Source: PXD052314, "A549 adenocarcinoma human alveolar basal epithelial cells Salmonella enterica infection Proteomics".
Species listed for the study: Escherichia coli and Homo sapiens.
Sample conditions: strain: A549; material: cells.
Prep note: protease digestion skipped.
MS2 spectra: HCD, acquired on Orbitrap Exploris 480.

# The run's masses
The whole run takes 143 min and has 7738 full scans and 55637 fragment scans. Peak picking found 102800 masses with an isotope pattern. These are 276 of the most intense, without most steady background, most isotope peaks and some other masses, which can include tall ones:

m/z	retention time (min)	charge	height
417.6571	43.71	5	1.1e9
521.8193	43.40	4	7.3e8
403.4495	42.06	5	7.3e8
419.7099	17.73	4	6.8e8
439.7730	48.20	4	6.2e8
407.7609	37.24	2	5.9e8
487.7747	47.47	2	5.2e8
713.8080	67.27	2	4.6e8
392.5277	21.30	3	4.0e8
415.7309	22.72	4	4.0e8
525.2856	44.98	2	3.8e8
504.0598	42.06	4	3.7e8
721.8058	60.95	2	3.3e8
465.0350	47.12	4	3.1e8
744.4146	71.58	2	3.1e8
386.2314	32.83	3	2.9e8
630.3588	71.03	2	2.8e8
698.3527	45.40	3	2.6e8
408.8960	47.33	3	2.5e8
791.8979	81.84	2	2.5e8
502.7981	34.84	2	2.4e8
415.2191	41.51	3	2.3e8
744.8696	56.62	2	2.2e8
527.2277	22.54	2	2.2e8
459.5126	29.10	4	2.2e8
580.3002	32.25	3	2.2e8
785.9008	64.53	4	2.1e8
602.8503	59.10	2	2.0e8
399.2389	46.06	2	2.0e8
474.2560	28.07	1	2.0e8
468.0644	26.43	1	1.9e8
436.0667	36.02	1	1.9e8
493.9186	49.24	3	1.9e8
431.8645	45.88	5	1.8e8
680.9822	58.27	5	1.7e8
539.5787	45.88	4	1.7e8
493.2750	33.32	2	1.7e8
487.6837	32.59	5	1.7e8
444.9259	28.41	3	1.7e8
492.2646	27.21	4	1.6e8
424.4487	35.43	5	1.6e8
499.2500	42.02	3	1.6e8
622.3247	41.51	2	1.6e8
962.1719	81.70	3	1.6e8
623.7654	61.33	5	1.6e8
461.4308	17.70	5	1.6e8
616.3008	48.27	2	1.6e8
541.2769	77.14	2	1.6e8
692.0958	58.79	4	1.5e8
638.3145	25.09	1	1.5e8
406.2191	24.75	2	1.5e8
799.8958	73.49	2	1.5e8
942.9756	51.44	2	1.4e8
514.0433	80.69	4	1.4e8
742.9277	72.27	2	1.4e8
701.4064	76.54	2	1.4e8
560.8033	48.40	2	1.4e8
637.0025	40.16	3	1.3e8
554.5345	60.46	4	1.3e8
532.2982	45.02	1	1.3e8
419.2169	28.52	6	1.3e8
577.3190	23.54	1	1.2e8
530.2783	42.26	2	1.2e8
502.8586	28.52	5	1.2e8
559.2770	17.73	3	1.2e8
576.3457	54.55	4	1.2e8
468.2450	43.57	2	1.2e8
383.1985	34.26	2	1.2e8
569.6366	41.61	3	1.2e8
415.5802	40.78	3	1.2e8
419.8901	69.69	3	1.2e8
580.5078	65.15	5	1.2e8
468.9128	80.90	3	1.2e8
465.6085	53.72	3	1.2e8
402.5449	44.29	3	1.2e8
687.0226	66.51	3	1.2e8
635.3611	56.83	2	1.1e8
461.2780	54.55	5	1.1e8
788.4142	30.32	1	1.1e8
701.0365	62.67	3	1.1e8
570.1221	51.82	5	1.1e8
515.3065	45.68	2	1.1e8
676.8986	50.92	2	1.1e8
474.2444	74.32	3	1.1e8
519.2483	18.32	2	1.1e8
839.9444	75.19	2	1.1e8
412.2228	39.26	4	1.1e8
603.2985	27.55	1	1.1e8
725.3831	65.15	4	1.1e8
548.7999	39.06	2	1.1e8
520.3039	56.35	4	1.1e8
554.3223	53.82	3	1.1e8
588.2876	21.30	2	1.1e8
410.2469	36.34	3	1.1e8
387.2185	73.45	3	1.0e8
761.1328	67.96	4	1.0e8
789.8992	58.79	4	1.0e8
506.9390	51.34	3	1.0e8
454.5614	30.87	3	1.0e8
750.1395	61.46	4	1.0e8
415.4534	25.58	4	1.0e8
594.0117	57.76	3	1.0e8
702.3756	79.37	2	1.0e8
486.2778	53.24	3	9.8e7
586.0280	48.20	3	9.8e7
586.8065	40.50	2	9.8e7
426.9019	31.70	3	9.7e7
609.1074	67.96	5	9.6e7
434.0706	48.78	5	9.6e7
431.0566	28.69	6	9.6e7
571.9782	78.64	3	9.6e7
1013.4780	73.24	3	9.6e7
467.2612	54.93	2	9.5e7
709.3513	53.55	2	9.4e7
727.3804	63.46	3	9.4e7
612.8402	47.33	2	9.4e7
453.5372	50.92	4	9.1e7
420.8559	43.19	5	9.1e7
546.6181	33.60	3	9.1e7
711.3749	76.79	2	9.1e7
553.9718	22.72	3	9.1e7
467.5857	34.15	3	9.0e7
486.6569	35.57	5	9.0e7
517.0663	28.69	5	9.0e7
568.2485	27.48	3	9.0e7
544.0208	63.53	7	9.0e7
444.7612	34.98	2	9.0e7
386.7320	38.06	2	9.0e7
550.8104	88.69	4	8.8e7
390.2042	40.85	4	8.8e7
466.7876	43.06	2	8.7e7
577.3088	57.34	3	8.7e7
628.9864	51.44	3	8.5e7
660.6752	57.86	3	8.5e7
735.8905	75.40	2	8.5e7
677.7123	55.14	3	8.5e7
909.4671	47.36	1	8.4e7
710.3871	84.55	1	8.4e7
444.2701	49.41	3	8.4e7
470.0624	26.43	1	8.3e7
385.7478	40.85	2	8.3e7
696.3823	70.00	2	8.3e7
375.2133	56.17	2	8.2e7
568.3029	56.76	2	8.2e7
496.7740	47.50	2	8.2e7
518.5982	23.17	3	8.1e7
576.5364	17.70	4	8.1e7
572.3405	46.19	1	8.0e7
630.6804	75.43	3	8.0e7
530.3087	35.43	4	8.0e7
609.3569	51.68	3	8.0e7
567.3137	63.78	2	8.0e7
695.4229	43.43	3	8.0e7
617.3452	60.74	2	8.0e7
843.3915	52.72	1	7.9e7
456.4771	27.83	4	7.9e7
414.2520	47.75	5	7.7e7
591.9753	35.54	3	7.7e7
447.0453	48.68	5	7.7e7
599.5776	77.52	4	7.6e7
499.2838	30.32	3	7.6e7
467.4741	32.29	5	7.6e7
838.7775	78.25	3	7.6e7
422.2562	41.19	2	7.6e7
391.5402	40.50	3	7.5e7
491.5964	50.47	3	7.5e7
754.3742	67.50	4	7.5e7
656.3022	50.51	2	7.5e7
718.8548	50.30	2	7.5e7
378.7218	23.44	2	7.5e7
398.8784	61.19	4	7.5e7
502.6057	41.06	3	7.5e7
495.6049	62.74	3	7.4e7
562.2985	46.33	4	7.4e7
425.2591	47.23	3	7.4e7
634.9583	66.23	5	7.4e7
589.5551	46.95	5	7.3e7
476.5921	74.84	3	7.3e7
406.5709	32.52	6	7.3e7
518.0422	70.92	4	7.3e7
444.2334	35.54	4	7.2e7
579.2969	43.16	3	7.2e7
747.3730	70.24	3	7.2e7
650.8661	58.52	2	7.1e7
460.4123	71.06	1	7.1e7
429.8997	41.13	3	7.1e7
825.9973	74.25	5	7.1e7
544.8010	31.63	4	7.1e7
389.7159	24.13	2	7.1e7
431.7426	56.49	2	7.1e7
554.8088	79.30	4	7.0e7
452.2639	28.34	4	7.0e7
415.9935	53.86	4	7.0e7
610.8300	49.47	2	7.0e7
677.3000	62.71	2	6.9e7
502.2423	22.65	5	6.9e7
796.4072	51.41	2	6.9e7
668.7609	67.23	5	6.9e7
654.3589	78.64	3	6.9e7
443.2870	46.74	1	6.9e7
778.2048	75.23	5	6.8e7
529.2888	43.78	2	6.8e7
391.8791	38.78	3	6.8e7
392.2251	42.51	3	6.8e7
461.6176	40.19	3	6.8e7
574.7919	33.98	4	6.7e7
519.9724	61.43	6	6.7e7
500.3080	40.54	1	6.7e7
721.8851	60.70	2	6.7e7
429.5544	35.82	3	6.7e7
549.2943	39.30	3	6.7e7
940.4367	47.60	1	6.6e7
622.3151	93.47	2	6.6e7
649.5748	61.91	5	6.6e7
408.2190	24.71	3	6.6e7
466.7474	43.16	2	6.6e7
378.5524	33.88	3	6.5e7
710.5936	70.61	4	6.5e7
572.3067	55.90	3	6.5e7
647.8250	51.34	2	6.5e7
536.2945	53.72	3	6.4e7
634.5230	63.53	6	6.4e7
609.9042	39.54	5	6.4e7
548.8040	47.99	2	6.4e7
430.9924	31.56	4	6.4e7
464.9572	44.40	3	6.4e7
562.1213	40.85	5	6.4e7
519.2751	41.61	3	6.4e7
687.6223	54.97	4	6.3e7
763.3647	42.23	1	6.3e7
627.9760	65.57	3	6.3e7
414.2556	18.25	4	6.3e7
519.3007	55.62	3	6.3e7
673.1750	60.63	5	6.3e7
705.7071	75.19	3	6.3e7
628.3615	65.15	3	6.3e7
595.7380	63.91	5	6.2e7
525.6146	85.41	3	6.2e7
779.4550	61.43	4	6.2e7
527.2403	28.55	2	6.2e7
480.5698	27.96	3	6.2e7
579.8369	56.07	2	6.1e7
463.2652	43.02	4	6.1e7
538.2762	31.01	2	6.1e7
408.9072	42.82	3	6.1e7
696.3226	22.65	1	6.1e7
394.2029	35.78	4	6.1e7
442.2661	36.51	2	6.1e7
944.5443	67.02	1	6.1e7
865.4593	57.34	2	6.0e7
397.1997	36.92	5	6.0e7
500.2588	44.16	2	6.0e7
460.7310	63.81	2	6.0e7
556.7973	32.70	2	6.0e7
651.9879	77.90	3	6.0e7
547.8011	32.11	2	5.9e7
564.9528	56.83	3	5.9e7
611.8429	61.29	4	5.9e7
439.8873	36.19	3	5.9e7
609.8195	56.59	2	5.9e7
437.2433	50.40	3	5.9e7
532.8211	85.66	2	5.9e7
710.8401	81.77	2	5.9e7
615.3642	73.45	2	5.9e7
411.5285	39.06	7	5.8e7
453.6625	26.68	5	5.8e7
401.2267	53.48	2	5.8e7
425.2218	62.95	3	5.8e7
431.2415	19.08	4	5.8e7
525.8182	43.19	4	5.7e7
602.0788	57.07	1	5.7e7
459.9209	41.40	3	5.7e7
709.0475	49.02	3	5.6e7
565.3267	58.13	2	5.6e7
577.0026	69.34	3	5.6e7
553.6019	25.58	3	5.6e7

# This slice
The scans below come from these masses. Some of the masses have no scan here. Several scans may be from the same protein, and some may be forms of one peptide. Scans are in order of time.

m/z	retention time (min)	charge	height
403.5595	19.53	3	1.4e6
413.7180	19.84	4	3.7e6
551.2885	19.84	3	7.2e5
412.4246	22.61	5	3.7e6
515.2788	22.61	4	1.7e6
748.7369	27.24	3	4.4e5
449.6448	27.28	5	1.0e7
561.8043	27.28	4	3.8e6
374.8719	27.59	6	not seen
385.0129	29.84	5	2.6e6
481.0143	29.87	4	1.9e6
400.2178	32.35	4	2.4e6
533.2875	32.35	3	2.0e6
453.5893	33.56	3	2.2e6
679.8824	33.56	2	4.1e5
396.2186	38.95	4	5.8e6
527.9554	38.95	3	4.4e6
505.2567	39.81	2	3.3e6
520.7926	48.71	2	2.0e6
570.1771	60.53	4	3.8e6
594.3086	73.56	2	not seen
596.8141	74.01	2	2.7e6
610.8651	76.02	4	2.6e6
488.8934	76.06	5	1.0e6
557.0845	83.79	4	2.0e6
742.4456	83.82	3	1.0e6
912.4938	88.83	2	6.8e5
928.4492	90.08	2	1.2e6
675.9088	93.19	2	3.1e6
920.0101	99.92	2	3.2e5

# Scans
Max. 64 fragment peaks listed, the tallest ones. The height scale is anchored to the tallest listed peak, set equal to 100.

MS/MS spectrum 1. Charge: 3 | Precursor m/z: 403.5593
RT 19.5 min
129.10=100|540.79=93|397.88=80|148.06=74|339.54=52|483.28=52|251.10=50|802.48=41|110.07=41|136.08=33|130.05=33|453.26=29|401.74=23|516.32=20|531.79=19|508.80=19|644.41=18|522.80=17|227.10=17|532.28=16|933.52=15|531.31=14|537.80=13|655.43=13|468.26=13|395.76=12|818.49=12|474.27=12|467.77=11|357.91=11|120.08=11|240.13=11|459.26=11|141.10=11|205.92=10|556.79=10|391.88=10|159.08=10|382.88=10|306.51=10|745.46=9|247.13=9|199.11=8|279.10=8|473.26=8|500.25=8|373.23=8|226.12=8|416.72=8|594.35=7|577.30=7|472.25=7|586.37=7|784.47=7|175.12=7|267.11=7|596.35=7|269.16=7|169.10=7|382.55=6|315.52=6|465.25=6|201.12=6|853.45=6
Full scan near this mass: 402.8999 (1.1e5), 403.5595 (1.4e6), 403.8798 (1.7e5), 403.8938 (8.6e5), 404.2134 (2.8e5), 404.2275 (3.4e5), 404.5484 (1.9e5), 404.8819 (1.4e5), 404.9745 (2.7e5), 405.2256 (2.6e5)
Matches: {"KDYGTKRLVE": "99%"}
Source protein: Uridine 5'-monophosphate synthase (UMPS, P11172)
Ion assignments: y1 = 148.06 | y2 = 247.13 | y4 = 516.32 | y5 = 644.41 | y6 = 745.46 | y6(2+) = 373.23 | y7 = 802.48 | y7(2+) = 401.74 | y8(2+) = 483.28 | y9(2+) = 540.79 | b9(2+) = 531.31 | y1-18 = 130.05 | y7-18 = 784.47 | y8-18(2+) = 474.27 | y9-18(2+) = 531.79 | y9-17(2+) = 532.28 | b2-18 = 226.12 | b2-17 = 227.10 | b7-17(2+) = 416.72 | b8-17(2+) = 473.26 | b9-17(2+) = 522.80 | precursor-17(3+) = 397.88 | internal-GT = 159.08 | internal-DY-28 = 251.10 | internal-DY = 279.10 | Y immonium = 136.08

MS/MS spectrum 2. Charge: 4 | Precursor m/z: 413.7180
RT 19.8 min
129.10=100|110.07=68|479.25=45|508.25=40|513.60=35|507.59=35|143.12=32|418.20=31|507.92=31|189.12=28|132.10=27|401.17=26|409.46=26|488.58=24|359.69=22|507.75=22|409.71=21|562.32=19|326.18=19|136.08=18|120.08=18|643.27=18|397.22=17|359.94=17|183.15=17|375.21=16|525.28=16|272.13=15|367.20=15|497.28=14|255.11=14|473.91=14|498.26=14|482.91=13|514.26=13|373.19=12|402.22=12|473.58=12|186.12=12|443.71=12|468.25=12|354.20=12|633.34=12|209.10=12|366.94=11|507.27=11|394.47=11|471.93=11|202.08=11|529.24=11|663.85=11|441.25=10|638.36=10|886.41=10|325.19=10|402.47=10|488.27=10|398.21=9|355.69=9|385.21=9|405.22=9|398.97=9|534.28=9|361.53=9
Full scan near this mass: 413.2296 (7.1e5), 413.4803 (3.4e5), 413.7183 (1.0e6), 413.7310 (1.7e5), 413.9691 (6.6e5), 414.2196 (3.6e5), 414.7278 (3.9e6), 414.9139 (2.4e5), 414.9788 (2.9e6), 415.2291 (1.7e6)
Matches: {"DREQGGKDKLQAHGI": "99%"}
Source protein: Uridine 5'-monophosphate synthase (UMPS, P11172)
Ion assignments: y1 = 132.10 | y2 = 189.12 | y3 = 326.18 | y4 = 397.22 | y5 = 525.28 | y6 = 638.36 | y8(2+) = 441.25 | y11(2+) = 562.32 | y11(3+) = 375.21 | b2 = 272.13 | b3 = 401.17 | b4 = 529.24 | b6 = 643.27 | b8 = 886.41 | b8(2+) = 443.71 | b9(2+) = 507.75 | b12(2+) = 663.85 | b13(3+) = 488.58 | b14(3+) = 507.59 | y5-17 = 508.25 | b2-17 = 255.11 | a3 = 373.19 | precursor-17(4+) = 409.46 | internal-GK = 186.12 | internal-AH = 209.10 | H immonium = 110.07 | precursor-17(4+) iso1 = 409.71

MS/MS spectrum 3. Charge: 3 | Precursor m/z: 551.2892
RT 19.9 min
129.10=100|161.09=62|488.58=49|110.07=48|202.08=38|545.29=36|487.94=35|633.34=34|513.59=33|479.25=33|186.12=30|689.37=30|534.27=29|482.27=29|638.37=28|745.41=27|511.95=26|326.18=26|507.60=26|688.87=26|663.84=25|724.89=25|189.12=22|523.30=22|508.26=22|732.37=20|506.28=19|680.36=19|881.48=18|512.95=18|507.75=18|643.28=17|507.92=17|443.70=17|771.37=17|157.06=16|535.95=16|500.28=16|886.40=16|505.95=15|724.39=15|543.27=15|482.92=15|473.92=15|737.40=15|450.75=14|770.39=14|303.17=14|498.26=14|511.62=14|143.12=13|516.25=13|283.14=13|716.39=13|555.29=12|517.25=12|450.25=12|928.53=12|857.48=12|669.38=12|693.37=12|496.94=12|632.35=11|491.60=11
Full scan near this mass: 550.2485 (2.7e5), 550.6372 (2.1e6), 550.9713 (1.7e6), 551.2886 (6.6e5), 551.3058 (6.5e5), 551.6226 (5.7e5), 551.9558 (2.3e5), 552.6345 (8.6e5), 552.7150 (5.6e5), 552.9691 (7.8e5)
The same neutral mass as scan 2, at another charge and at about the same time. The peaks in common include scan 2's b6, b8, b8(2+), b9(2+), b12(2+), y2, y3 and y6.
Matches: {"DREQGGKDKLQAHGI": "90%"}
Source protein: Uridine 5'-monophosphate synthase (UMPS, P11172)
Ion assignments: y2 = 189.12 | y3 = 326.18 | y6 = 638.37 | y8 = 881.48 | y14(3+) = 512.95 | b6 = 643.28 | b7 = 771.37 | b8 = 886.40 | b8(2+) = 443.70 | b9(2+) = 507.75 | b12(2+) = 663.84 | b13(2+) = 732.37 | y5-17 = 508.26 | b10-18(2+) = 555.29 | precursor-18(3+) = 545.29 | internal-LQAH = 450.25 | H immonium = 110.07

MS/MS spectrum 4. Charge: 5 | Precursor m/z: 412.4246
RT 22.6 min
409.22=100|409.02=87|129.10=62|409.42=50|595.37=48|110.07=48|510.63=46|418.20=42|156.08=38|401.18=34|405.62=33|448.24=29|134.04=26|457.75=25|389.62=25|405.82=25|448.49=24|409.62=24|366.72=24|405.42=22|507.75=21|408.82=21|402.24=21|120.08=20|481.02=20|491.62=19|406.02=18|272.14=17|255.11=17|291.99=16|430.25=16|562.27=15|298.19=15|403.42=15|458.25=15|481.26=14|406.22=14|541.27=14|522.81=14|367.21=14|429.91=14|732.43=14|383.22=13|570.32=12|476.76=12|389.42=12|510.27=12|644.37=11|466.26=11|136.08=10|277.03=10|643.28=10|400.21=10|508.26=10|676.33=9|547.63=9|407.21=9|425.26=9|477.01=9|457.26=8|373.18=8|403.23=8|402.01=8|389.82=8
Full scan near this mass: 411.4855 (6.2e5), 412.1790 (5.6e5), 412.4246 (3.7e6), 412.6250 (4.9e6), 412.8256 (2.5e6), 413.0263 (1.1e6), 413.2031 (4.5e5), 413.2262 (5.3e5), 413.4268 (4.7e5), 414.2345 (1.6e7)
Against scan 3, this peptide measures about 406.24 Da heavier. Shared peaks include scan 3's b6 and b9(2+). Moved by the same mass: scan 3's y2 to 595.37 (y5 here), y3 to 732.43 (y6 here).
Matches: {"DREQGGKDKLQAHGIRLH": "99%"}
Source protein: Uridine 5'-monophosphate synthase (UMPS, P11172)
Ion assignments: y1 = 156.08 | y3 = 425.26 | y5 = 595.37 | y5(2+) = 298.19 | y6 = 732.43 | y6(2+) = 366.72 | y7(2+) = 402.24 | y8(2+) = 466.26 | y9(2+) = 522.81 | y11(2+) = 644.37 | y11(3+) = 429.91 | y13(3+) = 491.62 | y14(3+) = 510.63 | y17(5+) = 389.42 | b2 = 272.14 | b3 = 401.18 | b6 = 643.28 | b9(2+) = 507.75 | y8-17(2+) = 457.75 | b2-17 = 255.11 | a3 = 373.18 | precursor-18(5+) = 408.82 | precursor-17(5+) = 409.02 | H immonium = 110.07 | y17(5+) iso1 = 389.62 | y17(5+) iso2 = 389.82 | precursor-17(5+) iso1 = 409.22 | precursor-17(5+) iso2 = 409.42 | precursor-17(5+) iso3 = 409.62

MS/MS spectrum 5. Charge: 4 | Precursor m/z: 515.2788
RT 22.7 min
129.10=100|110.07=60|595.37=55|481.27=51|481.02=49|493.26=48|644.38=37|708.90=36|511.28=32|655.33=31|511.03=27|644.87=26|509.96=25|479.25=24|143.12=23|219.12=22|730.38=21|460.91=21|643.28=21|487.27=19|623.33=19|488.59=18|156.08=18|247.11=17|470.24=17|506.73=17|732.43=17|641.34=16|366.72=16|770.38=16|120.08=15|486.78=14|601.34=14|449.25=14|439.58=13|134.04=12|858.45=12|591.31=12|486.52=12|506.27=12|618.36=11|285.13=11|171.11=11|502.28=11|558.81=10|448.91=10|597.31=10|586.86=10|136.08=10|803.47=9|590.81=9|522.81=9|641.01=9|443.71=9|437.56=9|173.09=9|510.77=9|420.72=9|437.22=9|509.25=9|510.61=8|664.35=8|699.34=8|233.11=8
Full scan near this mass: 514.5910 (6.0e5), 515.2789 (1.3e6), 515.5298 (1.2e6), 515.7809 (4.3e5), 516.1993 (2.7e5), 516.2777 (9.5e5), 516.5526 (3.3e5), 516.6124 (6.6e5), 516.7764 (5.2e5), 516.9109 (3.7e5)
Same neutral mass as scan 4, in a different charge state and at about the same time. Recurring here: that scan's b6, y1, y5, y6, y6(2+) and y9(2+).
Matches: {"DREQGGKDKLQAHGIRLH": "99%"}
Source protein: Uridine 5'-monophosphate synthase (UMPS, P11172)
Ion assignments: y1 = 156.08 | y5 = 595.37 | y6 = 732.43 | y6(2+) = 366.72 | y7 = 803.47 | y9(2+) = 522.81 | y10(2+) = 586.86 | y17(4+) = 486.52 | b6 = 643.28 | b8(2+) = 443.71 | b13(3+) = 488.59 | b12-17(2+) = 655.33 | precursor-18(4+) = 510.77 | precursor-17(4+) = 511.03 | H immonium = 110.07 | y17(4+) iso1 = 486.78 | precursor-17(4+) iso1 = 511.28

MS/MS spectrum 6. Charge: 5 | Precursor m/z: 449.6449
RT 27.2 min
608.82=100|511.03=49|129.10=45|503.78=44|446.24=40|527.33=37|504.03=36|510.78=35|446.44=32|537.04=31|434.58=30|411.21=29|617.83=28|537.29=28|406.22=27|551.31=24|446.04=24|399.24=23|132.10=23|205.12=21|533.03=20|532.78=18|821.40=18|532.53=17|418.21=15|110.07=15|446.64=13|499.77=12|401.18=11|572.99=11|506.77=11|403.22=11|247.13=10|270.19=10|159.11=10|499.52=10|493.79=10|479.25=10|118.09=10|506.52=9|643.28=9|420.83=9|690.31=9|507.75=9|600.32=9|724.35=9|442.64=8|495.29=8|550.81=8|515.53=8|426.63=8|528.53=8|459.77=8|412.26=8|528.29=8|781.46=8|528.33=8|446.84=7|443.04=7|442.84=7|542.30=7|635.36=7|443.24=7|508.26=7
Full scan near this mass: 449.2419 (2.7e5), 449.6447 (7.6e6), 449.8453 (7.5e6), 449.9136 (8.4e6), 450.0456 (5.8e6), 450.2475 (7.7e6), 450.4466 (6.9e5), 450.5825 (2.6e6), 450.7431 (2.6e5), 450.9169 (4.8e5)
Compared with scan 4, this peptide measures about 186.10 Da heavier. Recurring here: that scan's b3, b6 and b9(2+). Moved by the same mass, divided by the ion's charge: scan 4's y5 to 781.46 (y7 here), y6(2+) to 459.77 (y8(2+) here), y7(2+) to 495.29 (y9(2+) here).
Matches: {"DREQGGKDKLQAHGIRLHSV": "90%"}
Source protein: Uridine 5'-monophosphate synthase (UMPS, P11172)
Ion assignments: y1 = 118.09 | y2 = 205.12 | y7 = 781.46 | y8(2+) = 459.77 | y9(2+) = 495.29 | b3 = 401.18 | b6 = 643.28 | b9(2+) = 507.75 | y10-17(2+) = 550.81 | precursor-18(5+) = 446.04 | precursor-17(5+) = 446.24 | H immonium = 110.07 | precursor-17(5+) iso1 = 446.44 | precursor-17(5+) iso2 = 446.64 | precursor-17(5+) iso3 = 446.84

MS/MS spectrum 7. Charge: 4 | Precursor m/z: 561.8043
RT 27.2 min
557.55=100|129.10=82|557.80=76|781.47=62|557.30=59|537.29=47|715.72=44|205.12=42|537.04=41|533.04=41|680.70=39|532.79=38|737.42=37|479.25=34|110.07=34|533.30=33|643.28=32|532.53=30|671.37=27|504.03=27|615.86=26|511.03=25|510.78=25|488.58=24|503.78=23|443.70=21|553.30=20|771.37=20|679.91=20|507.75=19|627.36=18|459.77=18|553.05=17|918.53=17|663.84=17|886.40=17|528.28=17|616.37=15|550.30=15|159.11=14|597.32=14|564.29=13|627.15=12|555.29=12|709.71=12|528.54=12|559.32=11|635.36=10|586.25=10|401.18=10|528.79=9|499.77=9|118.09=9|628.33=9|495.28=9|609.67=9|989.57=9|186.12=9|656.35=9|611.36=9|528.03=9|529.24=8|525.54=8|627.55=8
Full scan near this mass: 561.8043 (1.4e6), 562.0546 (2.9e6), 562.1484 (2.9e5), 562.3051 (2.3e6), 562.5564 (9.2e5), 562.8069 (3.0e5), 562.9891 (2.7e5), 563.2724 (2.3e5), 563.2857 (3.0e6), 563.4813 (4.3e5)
The same neutral mass as scan 6, at another charge and at about the same time. Shared peaks include scan 6's b3, b6, b9(2+), y1, y2, y7, y8(2+) and y9(2+).
Matches: {"DREQGGKDKLQAHGIRLHSV": "99%"}
Source protein: Uridine 5'-monophosphate synthase (UMPS, P11172)
Ion assignments: y1 = 118.09 | y2 = 205.12 | y5 = 611.36 | y7 = 781.47 | y8 = 918.53 | y8(2+) = 459.77 | y9 = 989.57 | y9(2+) = 495.28 | y10(2+) = 559.32 | y11(2+) = 615.86 | y12(2+) = 679.91 | y13(2+) = 737.42 | b3 = 401.18 | b4 = 529.24 | b5 = 586.25 | b6 = 643.28 | b7 = 771.37 | b8 = 886.40 | b8(2+) = 443.70 | b9(2+) = 507.75 | b10(2+) = 564.29 | b11(2+) = 628.33 | b12(2+) = 663.84 | b13(3+) = 488.58 | b16(3+) = 597.32 | b18(3+) = 680.70 | b19(3+) = 709.71 | b10-18(2+) = 555.29 | precursor-18(4+) = 557.30 | precursor-17(4+) = 557.55 | internal-GK = 186.12 | H immonium = 110.07 | precursor-17(4+) iso1 = 557.80

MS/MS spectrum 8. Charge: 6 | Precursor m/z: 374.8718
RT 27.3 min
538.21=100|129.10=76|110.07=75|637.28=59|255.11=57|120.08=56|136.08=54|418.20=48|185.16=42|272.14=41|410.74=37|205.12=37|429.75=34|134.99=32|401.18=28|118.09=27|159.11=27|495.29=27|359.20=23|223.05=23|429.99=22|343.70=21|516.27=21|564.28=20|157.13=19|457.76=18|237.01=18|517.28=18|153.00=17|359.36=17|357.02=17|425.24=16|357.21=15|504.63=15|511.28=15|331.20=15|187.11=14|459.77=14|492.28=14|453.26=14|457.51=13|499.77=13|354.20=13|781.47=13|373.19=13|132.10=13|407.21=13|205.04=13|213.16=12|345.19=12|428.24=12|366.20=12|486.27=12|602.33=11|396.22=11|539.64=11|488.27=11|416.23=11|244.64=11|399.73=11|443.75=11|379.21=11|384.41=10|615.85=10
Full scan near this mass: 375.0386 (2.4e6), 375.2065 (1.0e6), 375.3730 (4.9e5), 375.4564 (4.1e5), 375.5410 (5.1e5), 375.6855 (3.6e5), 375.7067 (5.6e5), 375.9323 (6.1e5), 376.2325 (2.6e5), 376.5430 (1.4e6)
Same neutral mass as scan 7, in a different charge state and at about the same time. Shared peaks include that scan's b3, y1, y2, y7, y8(2+), y9(2+) and y11(2+).
Matches: {"DREQGGKDKLQAHGIRLHSV": "90%"}
Source protein: Uridine 5'-monophosphate synthase (UMPS, P11172)
Ion assignments: y1 = 118.09 | y2 = 205.12 | y7 = 781.47 | y8(2+) = 459.77 | y9(2+) = 495.29 | y11(2+) = 615.85 | b2 = 272.14 | b3 = 401.18 | y2-18 = 187.11 | y9-18(2+) = 486.27 | b2-17 = 255.11 | a3 = 373.19 | internal-DKL = 357.21 | H immonium = 110.07

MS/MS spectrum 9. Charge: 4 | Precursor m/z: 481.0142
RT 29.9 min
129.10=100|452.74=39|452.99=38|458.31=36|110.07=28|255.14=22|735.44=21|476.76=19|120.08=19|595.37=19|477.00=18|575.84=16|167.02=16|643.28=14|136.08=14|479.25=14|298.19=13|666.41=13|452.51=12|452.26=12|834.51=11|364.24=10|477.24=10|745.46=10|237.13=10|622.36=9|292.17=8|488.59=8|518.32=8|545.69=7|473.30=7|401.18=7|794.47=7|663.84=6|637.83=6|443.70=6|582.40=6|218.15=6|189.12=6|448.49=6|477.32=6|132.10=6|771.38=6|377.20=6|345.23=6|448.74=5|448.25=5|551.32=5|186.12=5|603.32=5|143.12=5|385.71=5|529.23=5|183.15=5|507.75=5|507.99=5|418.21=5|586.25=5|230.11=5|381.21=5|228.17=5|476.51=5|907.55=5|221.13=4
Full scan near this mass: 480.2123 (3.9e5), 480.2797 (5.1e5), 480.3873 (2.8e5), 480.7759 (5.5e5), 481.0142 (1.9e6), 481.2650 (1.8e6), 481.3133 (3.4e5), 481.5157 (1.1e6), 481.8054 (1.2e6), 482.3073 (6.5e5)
Relative to scan 5, the neutral mass is about 137.06 Da lighter. Shared peaks include scan 5's b6, b8(2+) and b13(3+). Shifted by that mass, divided by the ion's charge: scan 5's y5 to 458.31 (y4 here), y6 to 595.37 (y5 here), y6(2+) to 298.19 (y5(2+) here), y7 to 666.41 (y6 here), y10(2+) to 518.32 (y9(2+) here).
Matches: {"DREQGGKDKLQAHGIRL": "99%"}
Source protein: Uridine 5'-monophosphate synthase (UMPS, P11172)
Ion assignments: y1 = 132.10 | y4 = 458.31 | y5 = 595.37 | y5(2+) = 298.19 | y6 = 666.41 | y7 = 794.47 | y8 = 907.55 | y9(2+) = 518.32 | y10(2+) = 575.84 | y16(4+) = 452.26 | b3 = 401.18 | b4 = 529.23 | b5 = 586.25 | b6 = 643.28 | b7 = 771.38 | b8(2+) = 443.70 | b9(2+) = 507.75 | b12(2+) = 663.84 | b13(3+) = 488.59 | precursor-18(4+) = 476.51 | precursor-17(4+) = 476.76 | H immonium = 110.07 | y16(4+) iso1 = 452.51
Looks chimeric with: KVLAAVYKA, charge 2, m/z 481.81; its peaks: y2 = 218.15 | b2 = 228.17 | y3 = 381.21 | y5 = 551.32 | y7 = 735.44 | b7 = 745.46 | y8 = 834.51

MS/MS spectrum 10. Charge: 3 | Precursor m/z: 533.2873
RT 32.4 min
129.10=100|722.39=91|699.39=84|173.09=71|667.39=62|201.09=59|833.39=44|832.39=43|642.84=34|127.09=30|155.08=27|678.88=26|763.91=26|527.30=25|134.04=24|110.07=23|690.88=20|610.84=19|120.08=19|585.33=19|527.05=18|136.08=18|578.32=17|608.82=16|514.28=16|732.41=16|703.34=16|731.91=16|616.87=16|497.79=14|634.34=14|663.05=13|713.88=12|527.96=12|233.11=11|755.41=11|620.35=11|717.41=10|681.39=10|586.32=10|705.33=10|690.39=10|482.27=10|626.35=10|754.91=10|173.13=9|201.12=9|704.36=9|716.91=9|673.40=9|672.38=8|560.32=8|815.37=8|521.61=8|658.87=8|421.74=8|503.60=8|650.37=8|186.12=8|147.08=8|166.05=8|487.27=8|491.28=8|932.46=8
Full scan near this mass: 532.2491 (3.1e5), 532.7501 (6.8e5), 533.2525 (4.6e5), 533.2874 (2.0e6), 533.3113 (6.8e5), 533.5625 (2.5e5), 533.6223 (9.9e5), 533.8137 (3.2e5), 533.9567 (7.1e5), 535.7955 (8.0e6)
Matches: {"AELEALERRVHKM(+15.99)": "99%"}
Source protein: Phosphoenolpyruvate carboxykinase [GTP], mitochondrial (PCK2, Q16822)
Ion assignments: y1 = 166.05 | y6(2+) = 421.74 | y9(2+) = 578.32 | y10(2+) = 642.84 | y11(2+) = 699.39 | y12(2+) = 763.91 | b2 = 201.09 | y10-64(2+) = 610.84 | y11-64(2+) = 667.39 | y11-18(2+) = 690.39 | y12-64(2+) = 731.91 | y12-18(2+) = 754.91 | a2 = 173.09 | H immonium = 110.07 | y12-64(2+) iso1 = 732.41 | y12-18(2+) iso1 = 755.41

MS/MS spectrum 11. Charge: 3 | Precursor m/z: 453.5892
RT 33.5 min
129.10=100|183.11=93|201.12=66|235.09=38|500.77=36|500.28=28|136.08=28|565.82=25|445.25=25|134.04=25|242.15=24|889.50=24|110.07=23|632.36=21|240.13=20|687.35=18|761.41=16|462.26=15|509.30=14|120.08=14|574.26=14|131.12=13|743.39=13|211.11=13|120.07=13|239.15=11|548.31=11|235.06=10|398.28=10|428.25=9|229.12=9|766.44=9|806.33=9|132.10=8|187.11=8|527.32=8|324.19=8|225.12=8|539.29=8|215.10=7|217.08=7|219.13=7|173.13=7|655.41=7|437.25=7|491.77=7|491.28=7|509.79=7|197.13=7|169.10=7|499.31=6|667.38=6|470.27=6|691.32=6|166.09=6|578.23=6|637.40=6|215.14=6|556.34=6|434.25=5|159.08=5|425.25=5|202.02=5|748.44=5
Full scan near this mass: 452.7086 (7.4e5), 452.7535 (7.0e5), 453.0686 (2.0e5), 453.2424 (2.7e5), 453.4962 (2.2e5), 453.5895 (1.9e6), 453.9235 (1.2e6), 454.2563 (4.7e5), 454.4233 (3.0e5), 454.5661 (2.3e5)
Matches: {"EVLQKEGLKVTD": "99%"}
Source protein: Uridine 5'-monophosphate synthase (UMPS, P11172)
Ion assignments: y1 = 134.04 | y2 = 235.09 | y4 = 462.26 | y6 = 632.36 | y7 = 761.41 | y8 = 889.50 | y8(2+) = 445.25 | y10(2+) = 565.82 | b2 = 229.12 | y2-18 = 217.08 | y7-18 = 743.39 | y9-18(2+) = 500.28 | y9-17(2+) = 500.77 | b2-18 = 211.11 | b3-18 = 324.19 | a2 = 201.12

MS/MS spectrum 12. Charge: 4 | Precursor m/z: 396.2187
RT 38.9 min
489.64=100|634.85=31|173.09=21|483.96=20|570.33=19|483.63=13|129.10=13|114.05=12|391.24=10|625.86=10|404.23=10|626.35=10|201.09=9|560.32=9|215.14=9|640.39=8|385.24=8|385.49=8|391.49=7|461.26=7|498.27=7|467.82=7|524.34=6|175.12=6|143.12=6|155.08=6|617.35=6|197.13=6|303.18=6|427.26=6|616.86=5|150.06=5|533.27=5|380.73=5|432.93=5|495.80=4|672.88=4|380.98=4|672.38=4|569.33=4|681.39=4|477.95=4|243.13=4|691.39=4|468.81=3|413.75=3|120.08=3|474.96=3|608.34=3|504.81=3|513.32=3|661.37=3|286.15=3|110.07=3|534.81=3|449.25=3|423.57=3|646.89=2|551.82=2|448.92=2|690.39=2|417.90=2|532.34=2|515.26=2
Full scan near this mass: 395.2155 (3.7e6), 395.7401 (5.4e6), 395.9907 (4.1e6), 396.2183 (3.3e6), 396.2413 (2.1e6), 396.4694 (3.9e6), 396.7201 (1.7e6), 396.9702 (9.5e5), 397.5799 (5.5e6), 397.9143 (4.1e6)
Relative to scan 10, this peptide measures about 15.99 Da lighter. The peaks in common include that scan's b2. Moved by the same mass, divided by the ion's charge: that scan's y1 to 150.06, y6(2+) to 413.75, y9(2+) to 570.33, y10(2+) to 634.85, y11(2+) to 691.39.
Matches: {"AELEALERRVHKM": "99%"}
Source protein: Phosphoenolpyruvate carboxykinase [GTP], mitochondrial (PCK2, Q16822)
Ion assignments: y1 = 150.06 | y6(2+) = 413.75 | y8(2+) = 534.81 | y9(2+) = 570.33 | y10(2+) = 634.85 | y10(3+) = 423.57 | y11(2+) = 691.39 | y11(3+) = 461.26 | b2 = 201.09 | a2 = 173.09 | internal-LEAL = 427.26 | H immonium = 110.07

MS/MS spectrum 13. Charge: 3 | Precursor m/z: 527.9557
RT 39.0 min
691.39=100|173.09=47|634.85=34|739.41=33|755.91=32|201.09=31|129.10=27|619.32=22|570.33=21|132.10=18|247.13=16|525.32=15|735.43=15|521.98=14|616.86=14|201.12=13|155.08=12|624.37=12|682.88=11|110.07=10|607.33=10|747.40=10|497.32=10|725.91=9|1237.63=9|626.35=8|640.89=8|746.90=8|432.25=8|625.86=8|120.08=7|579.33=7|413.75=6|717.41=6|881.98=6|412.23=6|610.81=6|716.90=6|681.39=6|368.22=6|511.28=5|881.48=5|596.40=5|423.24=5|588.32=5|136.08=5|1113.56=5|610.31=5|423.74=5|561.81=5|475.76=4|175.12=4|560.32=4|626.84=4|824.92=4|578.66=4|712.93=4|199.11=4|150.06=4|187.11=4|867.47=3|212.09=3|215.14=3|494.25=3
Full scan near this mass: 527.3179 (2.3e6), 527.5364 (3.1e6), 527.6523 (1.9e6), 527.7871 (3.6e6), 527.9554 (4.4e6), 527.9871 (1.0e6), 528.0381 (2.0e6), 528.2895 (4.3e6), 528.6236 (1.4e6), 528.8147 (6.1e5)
Same neutral mass as scan 12, at another charge and at about the same time. Recurring here: scan 12's b2, y1, y6(2+), y9(2+), y10(2+) and y11(2+).
Matches: {"AELEALERRVHKM": "99%"}
Source protein: Phosphoenolpyruvate carboxykinase [GTP], mitochondrial (PCK2, Q16822)
Ion assignments: y1 = 150.06 | y6(2+) = 413.75 | y9(2+) = 570.33 | y10(2+) = 634.85 | y11(2+) = 691.39 | y12(2+) = 755.91 | b2 = 201.09 | b12(2+) = 716.90 | y9-17(2+) = 561.81 | y11-17(2+) = 682.88 | y12-18(2+) = 746.90 | y12-17(2+) = 747.40 | a2 = 173.09 | H immonium = 110.07 | b12(2+) iso1 = 717.41
Looks chimeric with: HREALKQSATDPRTGIVDI, charge 4, m/z 527.54; its peaks: y1 = 132.10 | y2 = 247.13 | b4 = 494.25 | b5 = 607.33 | b6 = 735.43 | b11 = 1237.63

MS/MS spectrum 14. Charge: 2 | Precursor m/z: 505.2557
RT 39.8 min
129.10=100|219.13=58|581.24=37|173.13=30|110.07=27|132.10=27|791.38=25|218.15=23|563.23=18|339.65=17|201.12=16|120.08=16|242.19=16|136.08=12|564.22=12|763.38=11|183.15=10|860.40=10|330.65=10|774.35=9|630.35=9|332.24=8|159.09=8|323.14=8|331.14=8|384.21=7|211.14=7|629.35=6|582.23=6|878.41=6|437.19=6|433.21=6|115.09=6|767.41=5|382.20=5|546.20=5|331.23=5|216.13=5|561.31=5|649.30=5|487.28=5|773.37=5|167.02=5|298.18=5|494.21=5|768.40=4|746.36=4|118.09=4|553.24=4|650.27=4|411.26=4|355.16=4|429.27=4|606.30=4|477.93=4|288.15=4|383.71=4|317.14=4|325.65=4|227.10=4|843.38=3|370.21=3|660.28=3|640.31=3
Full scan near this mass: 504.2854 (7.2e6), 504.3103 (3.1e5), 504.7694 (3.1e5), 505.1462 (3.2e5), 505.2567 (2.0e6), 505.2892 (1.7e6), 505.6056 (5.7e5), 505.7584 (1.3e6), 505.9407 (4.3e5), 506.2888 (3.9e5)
Matches: {"ANHNGSPLSI": "99%"}
Source protein: Uridine 5'-monophosphate synthase (UMPS, P11172)
Ion assignments: y1 = 132.10 | y2 = 219.13 | y4 = 429.27 | b3 = 323.14 | b4 = 437.19 | b5 = 494.21 | b6 = 581.24 | b7(2+) = 339.65 | b8 = 791.38 | b9 = 878.41 | y2-18 = 201.12 | y4-18 = 411.26 | b6-18 = 563.23 | b6-17 = 564.22 | b7-18 = 660.28 | b7-18(2+) = 330.65 | b7-17(2+) = 331.14 | b8-18 = 773.37 | b8-17 = 774.35 | b9-18 = 860.40 | a6 = 553.24 | a8 = 763.38 | internal-PL-28 = 183.15 | internal-PL = 211.14 | internal-SPL = 298.18 | H immonium = 110.07

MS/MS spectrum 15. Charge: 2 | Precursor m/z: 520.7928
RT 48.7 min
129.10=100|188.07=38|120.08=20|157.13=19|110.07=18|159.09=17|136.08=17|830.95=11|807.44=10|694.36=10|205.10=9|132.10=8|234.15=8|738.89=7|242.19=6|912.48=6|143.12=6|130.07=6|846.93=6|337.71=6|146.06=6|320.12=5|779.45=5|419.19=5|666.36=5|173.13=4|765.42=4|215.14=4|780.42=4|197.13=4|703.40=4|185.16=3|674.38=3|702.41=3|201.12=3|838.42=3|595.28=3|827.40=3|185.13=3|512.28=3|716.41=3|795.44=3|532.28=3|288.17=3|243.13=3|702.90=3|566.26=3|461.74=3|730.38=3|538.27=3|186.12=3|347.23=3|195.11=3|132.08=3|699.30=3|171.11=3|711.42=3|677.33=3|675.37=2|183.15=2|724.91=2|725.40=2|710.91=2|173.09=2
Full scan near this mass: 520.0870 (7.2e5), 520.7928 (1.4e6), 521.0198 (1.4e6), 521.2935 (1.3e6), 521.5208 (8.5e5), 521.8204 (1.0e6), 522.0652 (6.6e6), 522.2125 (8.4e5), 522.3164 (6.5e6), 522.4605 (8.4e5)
Matches: {"KFGDFVLKS": "95%"}
Source protein: Uridine 5'-monophosphate synthase (UMPS, P11172)
Ion assignments: y2 = 234.15 | y3 = 347.23 | y7 = 765.42 | y8 = 912.48 | b6 = 694.36 | b7 = 807.44 | y4-17(2+) = 215.14 | b6-17 = 677.33 | a6 = 666.36 | a7 = 779.45 | precursor-17(2+) = 512.28 | F immonium = 120.08

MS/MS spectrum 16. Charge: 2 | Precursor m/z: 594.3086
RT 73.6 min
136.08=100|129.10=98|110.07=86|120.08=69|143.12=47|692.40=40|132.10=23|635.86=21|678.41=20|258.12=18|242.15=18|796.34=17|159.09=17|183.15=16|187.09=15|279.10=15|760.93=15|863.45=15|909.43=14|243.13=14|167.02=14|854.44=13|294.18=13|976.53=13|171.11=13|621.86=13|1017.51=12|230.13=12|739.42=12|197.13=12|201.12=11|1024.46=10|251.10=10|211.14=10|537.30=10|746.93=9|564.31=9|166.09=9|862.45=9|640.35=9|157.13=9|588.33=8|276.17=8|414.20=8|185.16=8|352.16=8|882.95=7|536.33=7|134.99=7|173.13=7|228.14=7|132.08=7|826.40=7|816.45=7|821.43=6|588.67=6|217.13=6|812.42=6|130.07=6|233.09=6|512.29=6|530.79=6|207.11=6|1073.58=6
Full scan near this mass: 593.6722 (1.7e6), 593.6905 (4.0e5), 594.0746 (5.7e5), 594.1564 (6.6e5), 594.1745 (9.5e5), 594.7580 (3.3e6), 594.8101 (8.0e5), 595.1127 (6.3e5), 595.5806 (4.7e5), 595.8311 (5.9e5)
Matches: {"GLYDVQAFKF": "99%"}
Source protein: Uridine 5'-monophosphate synthase (UMPS, P11172)
Ion assignments: y1 = 166.09 | y2 = 294.18 | y4 = 512.29 | y5 = 640.35 | y6 = 739.42 | y7 = 854.44 | y8 = 1017.51 | b2 = 171.11 | y2-18 = 276.17 | a2 = 143.12 | internal-DVQA = 414.20 | F immonium = 120.08 | Y immonium = 136.08

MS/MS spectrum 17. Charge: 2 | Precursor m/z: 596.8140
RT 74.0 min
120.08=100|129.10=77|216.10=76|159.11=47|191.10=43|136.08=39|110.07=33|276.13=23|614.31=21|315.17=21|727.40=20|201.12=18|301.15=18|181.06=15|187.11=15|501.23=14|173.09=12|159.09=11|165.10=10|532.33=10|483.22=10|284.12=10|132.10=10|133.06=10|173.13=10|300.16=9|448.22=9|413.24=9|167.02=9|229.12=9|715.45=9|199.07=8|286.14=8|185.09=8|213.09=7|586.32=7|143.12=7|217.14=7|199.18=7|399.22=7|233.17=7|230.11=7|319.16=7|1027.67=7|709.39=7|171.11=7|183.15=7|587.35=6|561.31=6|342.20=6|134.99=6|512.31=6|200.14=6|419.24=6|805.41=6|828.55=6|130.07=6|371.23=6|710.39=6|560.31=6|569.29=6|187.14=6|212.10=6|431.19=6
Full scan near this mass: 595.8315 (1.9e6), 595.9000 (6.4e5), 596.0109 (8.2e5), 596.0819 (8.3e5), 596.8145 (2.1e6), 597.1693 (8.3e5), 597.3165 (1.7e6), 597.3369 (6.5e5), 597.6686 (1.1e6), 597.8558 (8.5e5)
Matches: {"SQVADILFQTA": "99%"}
Source protein: Uridine 5'-monophosphate synthase (UMPS, P11172)
Ion assignments: y2 = 191.10 | y3 = 319.16 | b2 = 216.10 | b3 = 315.17 | b5 = 501.23 | b6 = 614.31 | b7 = 727.40 | y2-18 = 173.09 | y3-18 = 301.15 | y4-18 = 448.22 | y5-18 = 561.31 | b2-17 = 199.07 | b5-18 = 483.22 | b7-18 = 709.39 | internal-VA-28 = 143.12 | internal-VA = 171.11 | internal-DI-28 = 201.12 | internal-QT-18 = 212.10 | internal-DI = 229.12 | internal-QT = 230.11 | internal-FQ = 276.13 | internal-VAD = 286.14 | internal-ADI = 300.16 | internal-DIL = 342.20 | internal-VADI = 399.22 | internal-ADIL = 413.24 | F immonium = 120.08

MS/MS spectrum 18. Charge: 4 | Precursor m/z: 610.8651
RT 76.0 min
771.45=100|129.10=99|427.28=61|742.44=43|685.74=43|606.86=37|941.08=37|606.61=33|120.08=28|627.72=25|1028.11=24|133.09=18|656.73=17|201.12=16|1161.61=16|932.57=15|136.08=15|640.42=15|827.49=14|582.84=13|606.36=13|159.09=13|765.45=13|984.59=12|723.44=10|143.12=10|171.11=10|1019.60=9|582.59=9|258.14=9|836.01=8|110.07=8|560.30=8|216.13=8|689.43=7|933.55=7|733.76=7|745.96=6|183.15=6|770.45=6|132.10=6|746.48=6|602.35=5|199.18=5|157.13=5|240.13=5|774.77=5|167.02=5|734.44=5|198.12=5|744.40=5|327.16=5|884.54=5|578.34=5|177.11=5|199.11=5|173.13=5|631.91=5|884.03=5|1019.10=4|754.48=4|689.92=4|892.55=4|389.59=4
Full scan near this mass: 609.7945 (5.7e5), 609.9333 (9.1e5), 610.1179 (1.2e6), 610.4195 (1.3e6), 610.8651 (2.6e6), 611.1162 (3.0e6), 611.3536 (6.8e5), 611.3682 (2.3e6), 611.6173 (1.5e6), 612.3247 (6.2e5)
Matches: {"KSGLSSPIYIDLRGIVSRPRLL": "99%"}
Source protein: Uridine 5'-monophosphate synthase (UMPS, P11172)
Ion assignments: y1 = 132.10 | y10(3+) = 389.59 | y11(2+) = 640.42 | y11(3+) = 427.28 | y14(2+) = 836.01 | y15(2+) = 892.55 | y16(2+) = 941.08 | y16(3+) = 627.72 | y17(2+) = 984.59 | y17(3+) = 656.73 | y18(2+) = 1028.11 | y18(3+) = 685.74 | y19(3+) = 723.44 | y20(3+) = 742.44 | y21(3+) = 771.45 | b2 = 216.13 | b6 = 560.30 | b8 = 770.45 | b11 = 1161.61 | y11-17(2+) = 631.91 | y13-17(2+) = 745.96 | y14-17(2+) = 827.49 | y15-17(2+) = 884.03 | y16-17(2+) = 932.57 | y18-18(2+) = 1019.10 | y18-17(2+) = 1019.60 | b2-18 = 198.12 | b2-17 = 199.11 | precursor-18(4+) = 606.36 | precursor-17(4+) = 606.61 | internal-GL-28 = 143.12 | internal-GL = 171.11 | internal-LS-28 = 173.13 | internal-LS = 201.12 | internal-SGL-18 = 240.13 | internal-SGL = 258.14 | Y immonium = 136.08 | precursor-17(4+) iso1 = 606.86

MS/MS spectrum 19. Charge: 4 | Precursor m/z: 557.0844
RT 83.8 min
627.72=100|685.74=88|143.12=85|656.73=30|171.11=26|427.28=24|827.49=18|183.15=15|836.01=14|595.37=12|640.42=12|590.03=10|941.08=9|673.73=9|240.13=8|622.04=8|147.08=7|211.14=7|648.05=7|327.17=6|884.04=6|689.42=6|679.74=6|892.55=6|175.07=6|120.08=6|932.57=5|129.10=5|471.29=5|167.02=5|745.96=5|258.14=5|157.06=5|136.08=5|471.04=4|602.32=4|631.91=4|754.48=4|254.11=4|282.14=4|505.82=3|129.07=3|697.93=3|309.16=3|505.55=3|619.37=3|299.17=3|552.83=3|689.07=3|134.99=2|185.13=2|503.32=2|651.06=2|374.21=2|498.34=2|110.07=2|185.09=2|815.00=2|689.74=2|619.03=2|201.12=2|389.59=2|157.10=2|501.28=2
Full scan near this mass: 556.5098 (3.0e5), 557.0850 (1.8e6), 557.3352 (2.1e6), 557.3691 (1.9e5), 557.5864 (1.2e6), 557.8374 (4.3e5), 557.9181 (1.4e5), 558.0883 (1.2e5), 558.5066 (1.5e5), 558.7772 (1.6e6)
Relative to scan 18, this peptide measures about 215.12 Da lighter. The peaks in common include that scan's y11(2+), y11(3+), y14(2+), y15(2+), y16(2+), y16(3+), y17(3+) and y18(3+).
Matches: {"GLSSPIYIDLRGIVSRPRLL": "99%"}
Source protein: Uridine 5'-monophosphate synthase (UMPS, P11172)
Ion assignments: y4 = 498.34 | y10(3+) = 389.59 | y11(2+) = 640.42 | y11(3+) = 427.28 | y12(2+) = 697.93 | y13(2+) = 754.48 | y13(3+) = 503.32 | y14(2+) = 836.01 | y15(2+) = 892.55 | y15(3+) = 595.37 | y16(2+) = 941.08 | y16(3+) = 627.72 | y17(3+) = 656.73 | y18(3+) = 685.74 | b2 = 171.11 | b3 = 258.14 | y11-17(2+) = 631.91 | y12-17(2+) = 689.42 | y13-17(2+) = 745.96 | y14-17(2+) = 827.49 | y15-17(2+) = 884.04 | y16-17(2+) = 932.57 | b3-18 = 240.13 | b4-18 = 327.17 | a2 = 143.12 | precursor-17(4+) = 552.83 | internal-SS-28 = 147.08 | internal-SS-18 = 157.06 | internal-SP-28 = 157.10 | internal-SS = 175.07 | internal-PI-28 = 183.15 | internal-SP = 185.09 | internal-LS = 201.12 | internal-PI = 211.14 | internal-PIY = 374.21 | internal-PIYID = 602.32 | Y immonium = 136.08

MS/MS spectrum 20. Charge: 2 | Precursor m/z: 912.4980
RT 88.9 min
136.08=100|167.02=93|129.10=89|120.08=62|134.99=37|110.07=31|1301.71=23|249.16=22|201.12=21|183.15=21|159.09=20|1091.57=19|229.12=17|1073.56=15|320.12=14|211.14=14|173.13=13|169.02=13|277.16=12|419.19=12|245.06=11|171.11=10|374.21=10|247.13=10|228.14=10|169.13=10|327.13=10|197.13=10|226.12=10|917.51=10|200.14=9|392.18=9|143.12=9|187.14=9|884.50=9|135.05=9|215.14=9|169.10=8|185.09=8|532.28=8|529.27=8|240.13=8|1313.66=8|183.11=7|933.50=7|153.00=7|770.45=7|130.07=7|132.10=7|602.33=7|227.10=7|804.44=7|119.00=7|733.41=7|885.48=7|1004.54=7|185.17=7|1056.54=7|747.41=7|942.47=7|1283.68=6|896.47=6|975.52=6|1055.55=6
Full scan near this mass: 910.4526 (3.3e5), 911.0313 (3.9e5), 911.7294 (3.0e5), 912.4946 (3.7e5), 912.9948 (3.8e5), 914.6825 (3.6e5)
Matches: {"GDFVLKSGLSSPIYIDL": "90%"}
Source protein: Uridine 5'-monophosphate synthase (UMPS, P11172)
Ion assignments: y1 = 132.10 | y2 = 247.13 | y6 = 733.41 | b3 = 320.12 | b4 = 419.19 | b5 = 532.28 | b7 = 747.41 | b8 = 804.44 | b9 = 917.51 | b10 = 1004.54 | b11 = 1091.57 | b13 = 1301.71 | y2-18 = 229.12 | b11-18 = 1073.56 | internal-PIY = 374.21 | internal-YID = 392.18 | F immonium = 120.08 | Y immonium = 136.08

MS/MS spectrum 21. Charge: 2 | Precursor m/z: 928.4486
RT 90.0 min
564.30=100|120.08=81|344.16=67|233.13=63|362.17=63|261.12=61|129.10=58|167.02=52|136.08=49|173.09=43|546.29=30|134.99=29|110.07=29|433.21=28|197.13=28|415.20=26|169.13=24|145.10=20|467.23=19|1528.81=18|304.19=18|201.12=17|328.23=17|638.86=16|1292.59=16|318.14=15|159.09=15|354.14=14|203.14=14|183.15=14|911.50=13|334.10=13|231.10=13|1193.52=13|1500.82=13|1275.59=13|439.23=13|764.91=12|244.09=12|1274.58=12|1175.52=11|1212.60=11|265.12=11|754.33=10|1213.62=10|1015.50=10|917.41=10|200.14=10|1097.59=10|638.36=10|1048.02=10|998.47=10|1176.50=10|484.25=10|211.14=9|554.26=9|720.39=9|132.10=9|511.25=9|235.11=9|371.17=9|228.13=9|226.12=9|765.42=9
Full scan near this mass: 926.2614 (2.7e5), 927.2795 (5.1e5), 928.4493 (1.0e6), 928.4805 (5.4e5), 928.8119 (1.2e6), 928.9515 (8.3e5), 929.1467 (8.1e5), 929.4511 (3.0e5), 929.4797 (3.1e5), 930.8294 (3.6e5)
Matches: {"QNAGISFDTVCGVPYTAL": "90%"}
Source protein: Uridine 5'-monophosphate synthase (UMPS, P11172)
Ion assignments: y1 = 132.10 | y2 = 203.14 | y3 = 304.19 | y5 = 564.30 | y7 = 720.39 | b4 = 371.17 | b5 = 484.25 | b12 = 1193.52 | b13 = 1292.59 | y5-18 = 546.29 | b4-17 = 354.14 | b5-17 = 467.23 | b6-17 = 554.26 | b9-17 = 917.41 | b12-18 = 1175.52 | b12-17 = 1176.50 | b13-18 = 1274.58 | internal-PYT-18 = 344.16 | internal-PYT = 362.17 | internal-PYTA = 433.21 | F immonium = 120.08 | Y immonium = 136.08 | b13-18 iso1 = 1275.59

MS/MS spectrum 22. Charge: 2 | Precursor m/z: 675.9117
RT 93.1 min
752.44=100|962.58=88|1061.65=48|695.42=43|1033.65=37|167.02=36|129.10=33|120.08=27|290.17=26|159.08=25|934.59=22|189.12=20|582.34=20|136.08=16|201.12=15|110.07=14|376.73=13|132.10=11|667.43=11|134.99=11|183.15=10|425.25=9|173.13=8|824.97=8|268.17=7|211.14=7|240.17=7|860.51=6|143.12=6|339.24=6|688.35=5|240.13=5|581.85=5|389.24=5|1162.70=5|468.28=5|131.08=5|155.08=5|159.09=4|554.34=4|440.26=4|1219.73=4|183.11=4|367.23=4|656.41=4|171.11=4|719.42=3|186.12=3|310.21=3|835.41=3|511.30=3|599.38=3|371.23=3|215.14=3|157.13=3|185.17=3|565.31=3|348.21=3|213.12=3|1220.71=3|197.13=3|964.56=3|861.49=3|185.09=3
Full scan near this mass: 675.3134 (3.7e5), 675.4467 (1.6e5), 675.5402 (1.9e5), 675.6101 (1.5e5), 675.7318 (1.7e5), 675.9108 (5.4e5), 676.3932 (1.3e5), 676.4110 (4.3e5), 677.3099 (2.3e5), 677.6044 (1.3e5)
Matches: {"(+42.01)-AVARAALGPLVTGL": "99%"}
Source protein: Uridine 5'-monophosphate synthase (UMPS, P11172)
Ion assignments: y1 = 132.10 | y2 = 189.12 | y3 = 290.17 | y4 = 389.24 | y6 = 599.38 | b2 = 213.12 | b4 = 440.26 | b5 = 511.30 | b6 = 582.34 | b7 = 695.42 | b7(2+) = 348.21 | b8 = 752.44 | b8(2+) = 376.73 | b9(2+) = 425.25 | b10 = 962.58 | b11 = 1061.65 | b12 = 1162.70 | b12(2+) = 581.85 | b13 = 1219.73 | y2-18 = 171.11 | y4-18 = 371.23 | b6-17 = 565.31 | a6 = 554.34 | a7 = 667.43 | a10 = 934.59 | a11 = 1033.65 | internal-TG-28 = 131.08 | internal-GP = 155.08 | internal-TG = 159.08 | internal-VT-28 = 173.13 | internal-VT-18 = 183.11 | internal-PL-28 = 183.15 | internal-VT = 201.12 | internal-PL = 211.14 | internal-LGP = 268.17 | internal-PLV = 310.21 | internal-GPLV = 367.23 | internal-PLVTG = 468.28

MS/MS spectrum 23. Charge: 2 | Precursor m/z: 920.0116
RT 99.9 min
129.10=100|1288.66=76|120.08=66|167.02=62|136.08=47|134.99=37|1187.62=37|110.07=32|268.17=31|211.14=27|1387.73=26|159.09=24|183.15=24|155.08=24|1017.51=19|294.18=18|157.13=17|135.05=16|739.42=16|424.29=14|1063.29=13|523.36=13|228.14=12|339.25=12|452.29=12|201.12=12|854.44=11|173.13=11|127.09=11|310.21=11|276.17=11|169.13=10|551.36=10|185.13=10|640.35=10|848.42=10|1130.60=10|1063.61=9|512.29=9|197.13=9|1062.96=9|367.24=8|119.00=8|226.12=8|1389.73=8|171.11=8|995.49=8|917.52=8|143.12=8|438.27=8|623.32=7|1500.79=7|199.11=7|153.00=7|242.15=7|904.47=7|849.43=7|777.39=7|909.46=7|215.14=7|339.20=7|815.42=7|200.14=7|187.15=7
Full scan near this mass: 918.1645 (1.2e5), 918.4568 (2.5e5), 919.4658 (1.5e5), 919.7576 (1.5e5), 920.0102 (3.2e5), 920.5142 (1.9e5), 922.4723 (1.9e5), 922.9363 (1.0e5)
Relative to scan 16, this peptide measures about 651.41 Da heavier. Recurring here: that scan's y2, y4, y5, y6, y7 and y8.
Matches: {"ALGPLVTGLYDVQAFKF": "90%"}
Source protein: Uridine 5'-monophosphate synthase (UMPS, P11172)
Ion assignments: y2 = 294.18 | y4 = 512.29 | y5 = 640.35 | y6 = 739.42 | y7 = 854.44 | y8 = 1017.51 | y9 = 1130.60 | y10 = 1187.62 | y11 = 1288.66 | y12 = 1387.73 | y13 = 1500.79 | b2 = 185.13 | b3 = 242.15 | b4 = 339.20 | b5 = 452.29 | b6 = 551.36 | y2-18 = 276.17 | y5-17 = 623.32 | a2 = 157.13 | a5 = 424.29 | a6 = 523.36 | internal-LGP = 268.17 | internal-PLV = 310.21 | internal-GPLV = 367.24 | F immonium = 120.08 | Y immonium = 136.08

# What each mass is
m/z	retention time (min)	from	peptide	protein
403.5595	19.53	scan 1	KDYGTKRLVE	UMPS
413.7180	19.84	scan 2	DREQGGKDKLQAHGI	UMPS
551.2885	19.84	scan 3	DREQGGKDKLQAHGI	UMPS
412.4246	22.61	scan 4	DREQGGKDKLQAHGIRLH	UMPS
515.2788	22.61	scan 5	DREQGGKDKLQAHGIRLH	UMPS
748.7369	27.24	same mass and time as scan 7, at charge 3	DREQGGKDKLQAHGIRLHSV	UMPS
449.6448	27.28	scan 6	DREQGGKDKLQAHGIRLHSV	UMPS
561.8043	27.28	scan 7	DREQGGKDKLQAHGIRLHSV	UMPS
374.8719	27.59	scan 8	DREQGGKDKLQAHGIRLHSV	UMPS
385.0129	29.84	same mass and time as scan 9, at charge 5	DREQGGKDKLQAHGIRL	UMPS
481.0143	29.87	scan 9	DREQGGKDKLQAHGIRL	UMPS
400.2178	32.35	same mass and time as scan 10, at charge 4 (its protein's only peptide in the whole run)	AELEALERRVHKM(+15.99)	PCK2 (rests on one peptide)
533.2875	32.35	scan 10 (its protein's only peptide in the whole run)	AELEALERRVHKM(+15.99)	PCK2 (rests on one peptide)
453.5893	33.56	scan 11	EVLQKEGLKVTD	UMPS
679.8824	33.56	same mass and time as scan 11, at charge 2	EVLQKEGLKVTD	UMPS
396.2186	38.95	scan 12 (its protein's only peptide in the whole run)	AELEALERRVHKM	PCK2 (rests on one peptide)
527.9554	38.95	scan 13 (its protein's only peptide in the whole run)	AELEALERRVHKM	PCK2 (rests on one peptide)
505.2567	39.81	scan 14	ANHNGSPLSI	UMPS
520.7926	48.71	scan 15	KFGDFVLKS	UMPS
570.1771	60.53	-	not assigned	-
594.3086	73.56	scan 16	GLYDVQAFKF	UMPS
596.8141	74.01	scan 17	SQVADILFQTA	UMPS
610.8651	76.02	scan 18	KSGLSSPIYIDLRGIVSRPRLL	UMPS
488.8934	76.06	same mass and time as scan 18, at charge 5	KSGLSSPIYIDLRGIVSRPRLL	UMPS
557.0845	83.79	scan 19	GLSSPIYIDLRGIVSRPRLL	UMPS
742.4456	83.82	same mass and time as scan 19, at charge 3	GLSSPIYIDLRGIVSRPRLL	UMPS
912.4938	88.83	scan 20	GDFVLKSGLSSPIYIDL	UMPS
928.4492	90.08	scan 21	QNAGISFDTVCGVPYTAL	UMPS
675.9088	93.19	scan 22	(+42.01)-AVARAALGPLVTGL	UMPS
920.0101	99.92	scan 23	ALGPLVTGLYDVQAFKF	UMPS

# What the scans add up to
- Scans 1, 2, 3, 4, 5, 6, 7, 8, 9, 11, 14, 15, 16, 17, 18, 19, 20, 21, 22 and 23: 16 peptides of Uridine 5'-monophosphate synthase (UMPS, P11172). These scans cover residues 2-79, 101-110, 137-148, 154-173 and 209-218 of its 480 residues.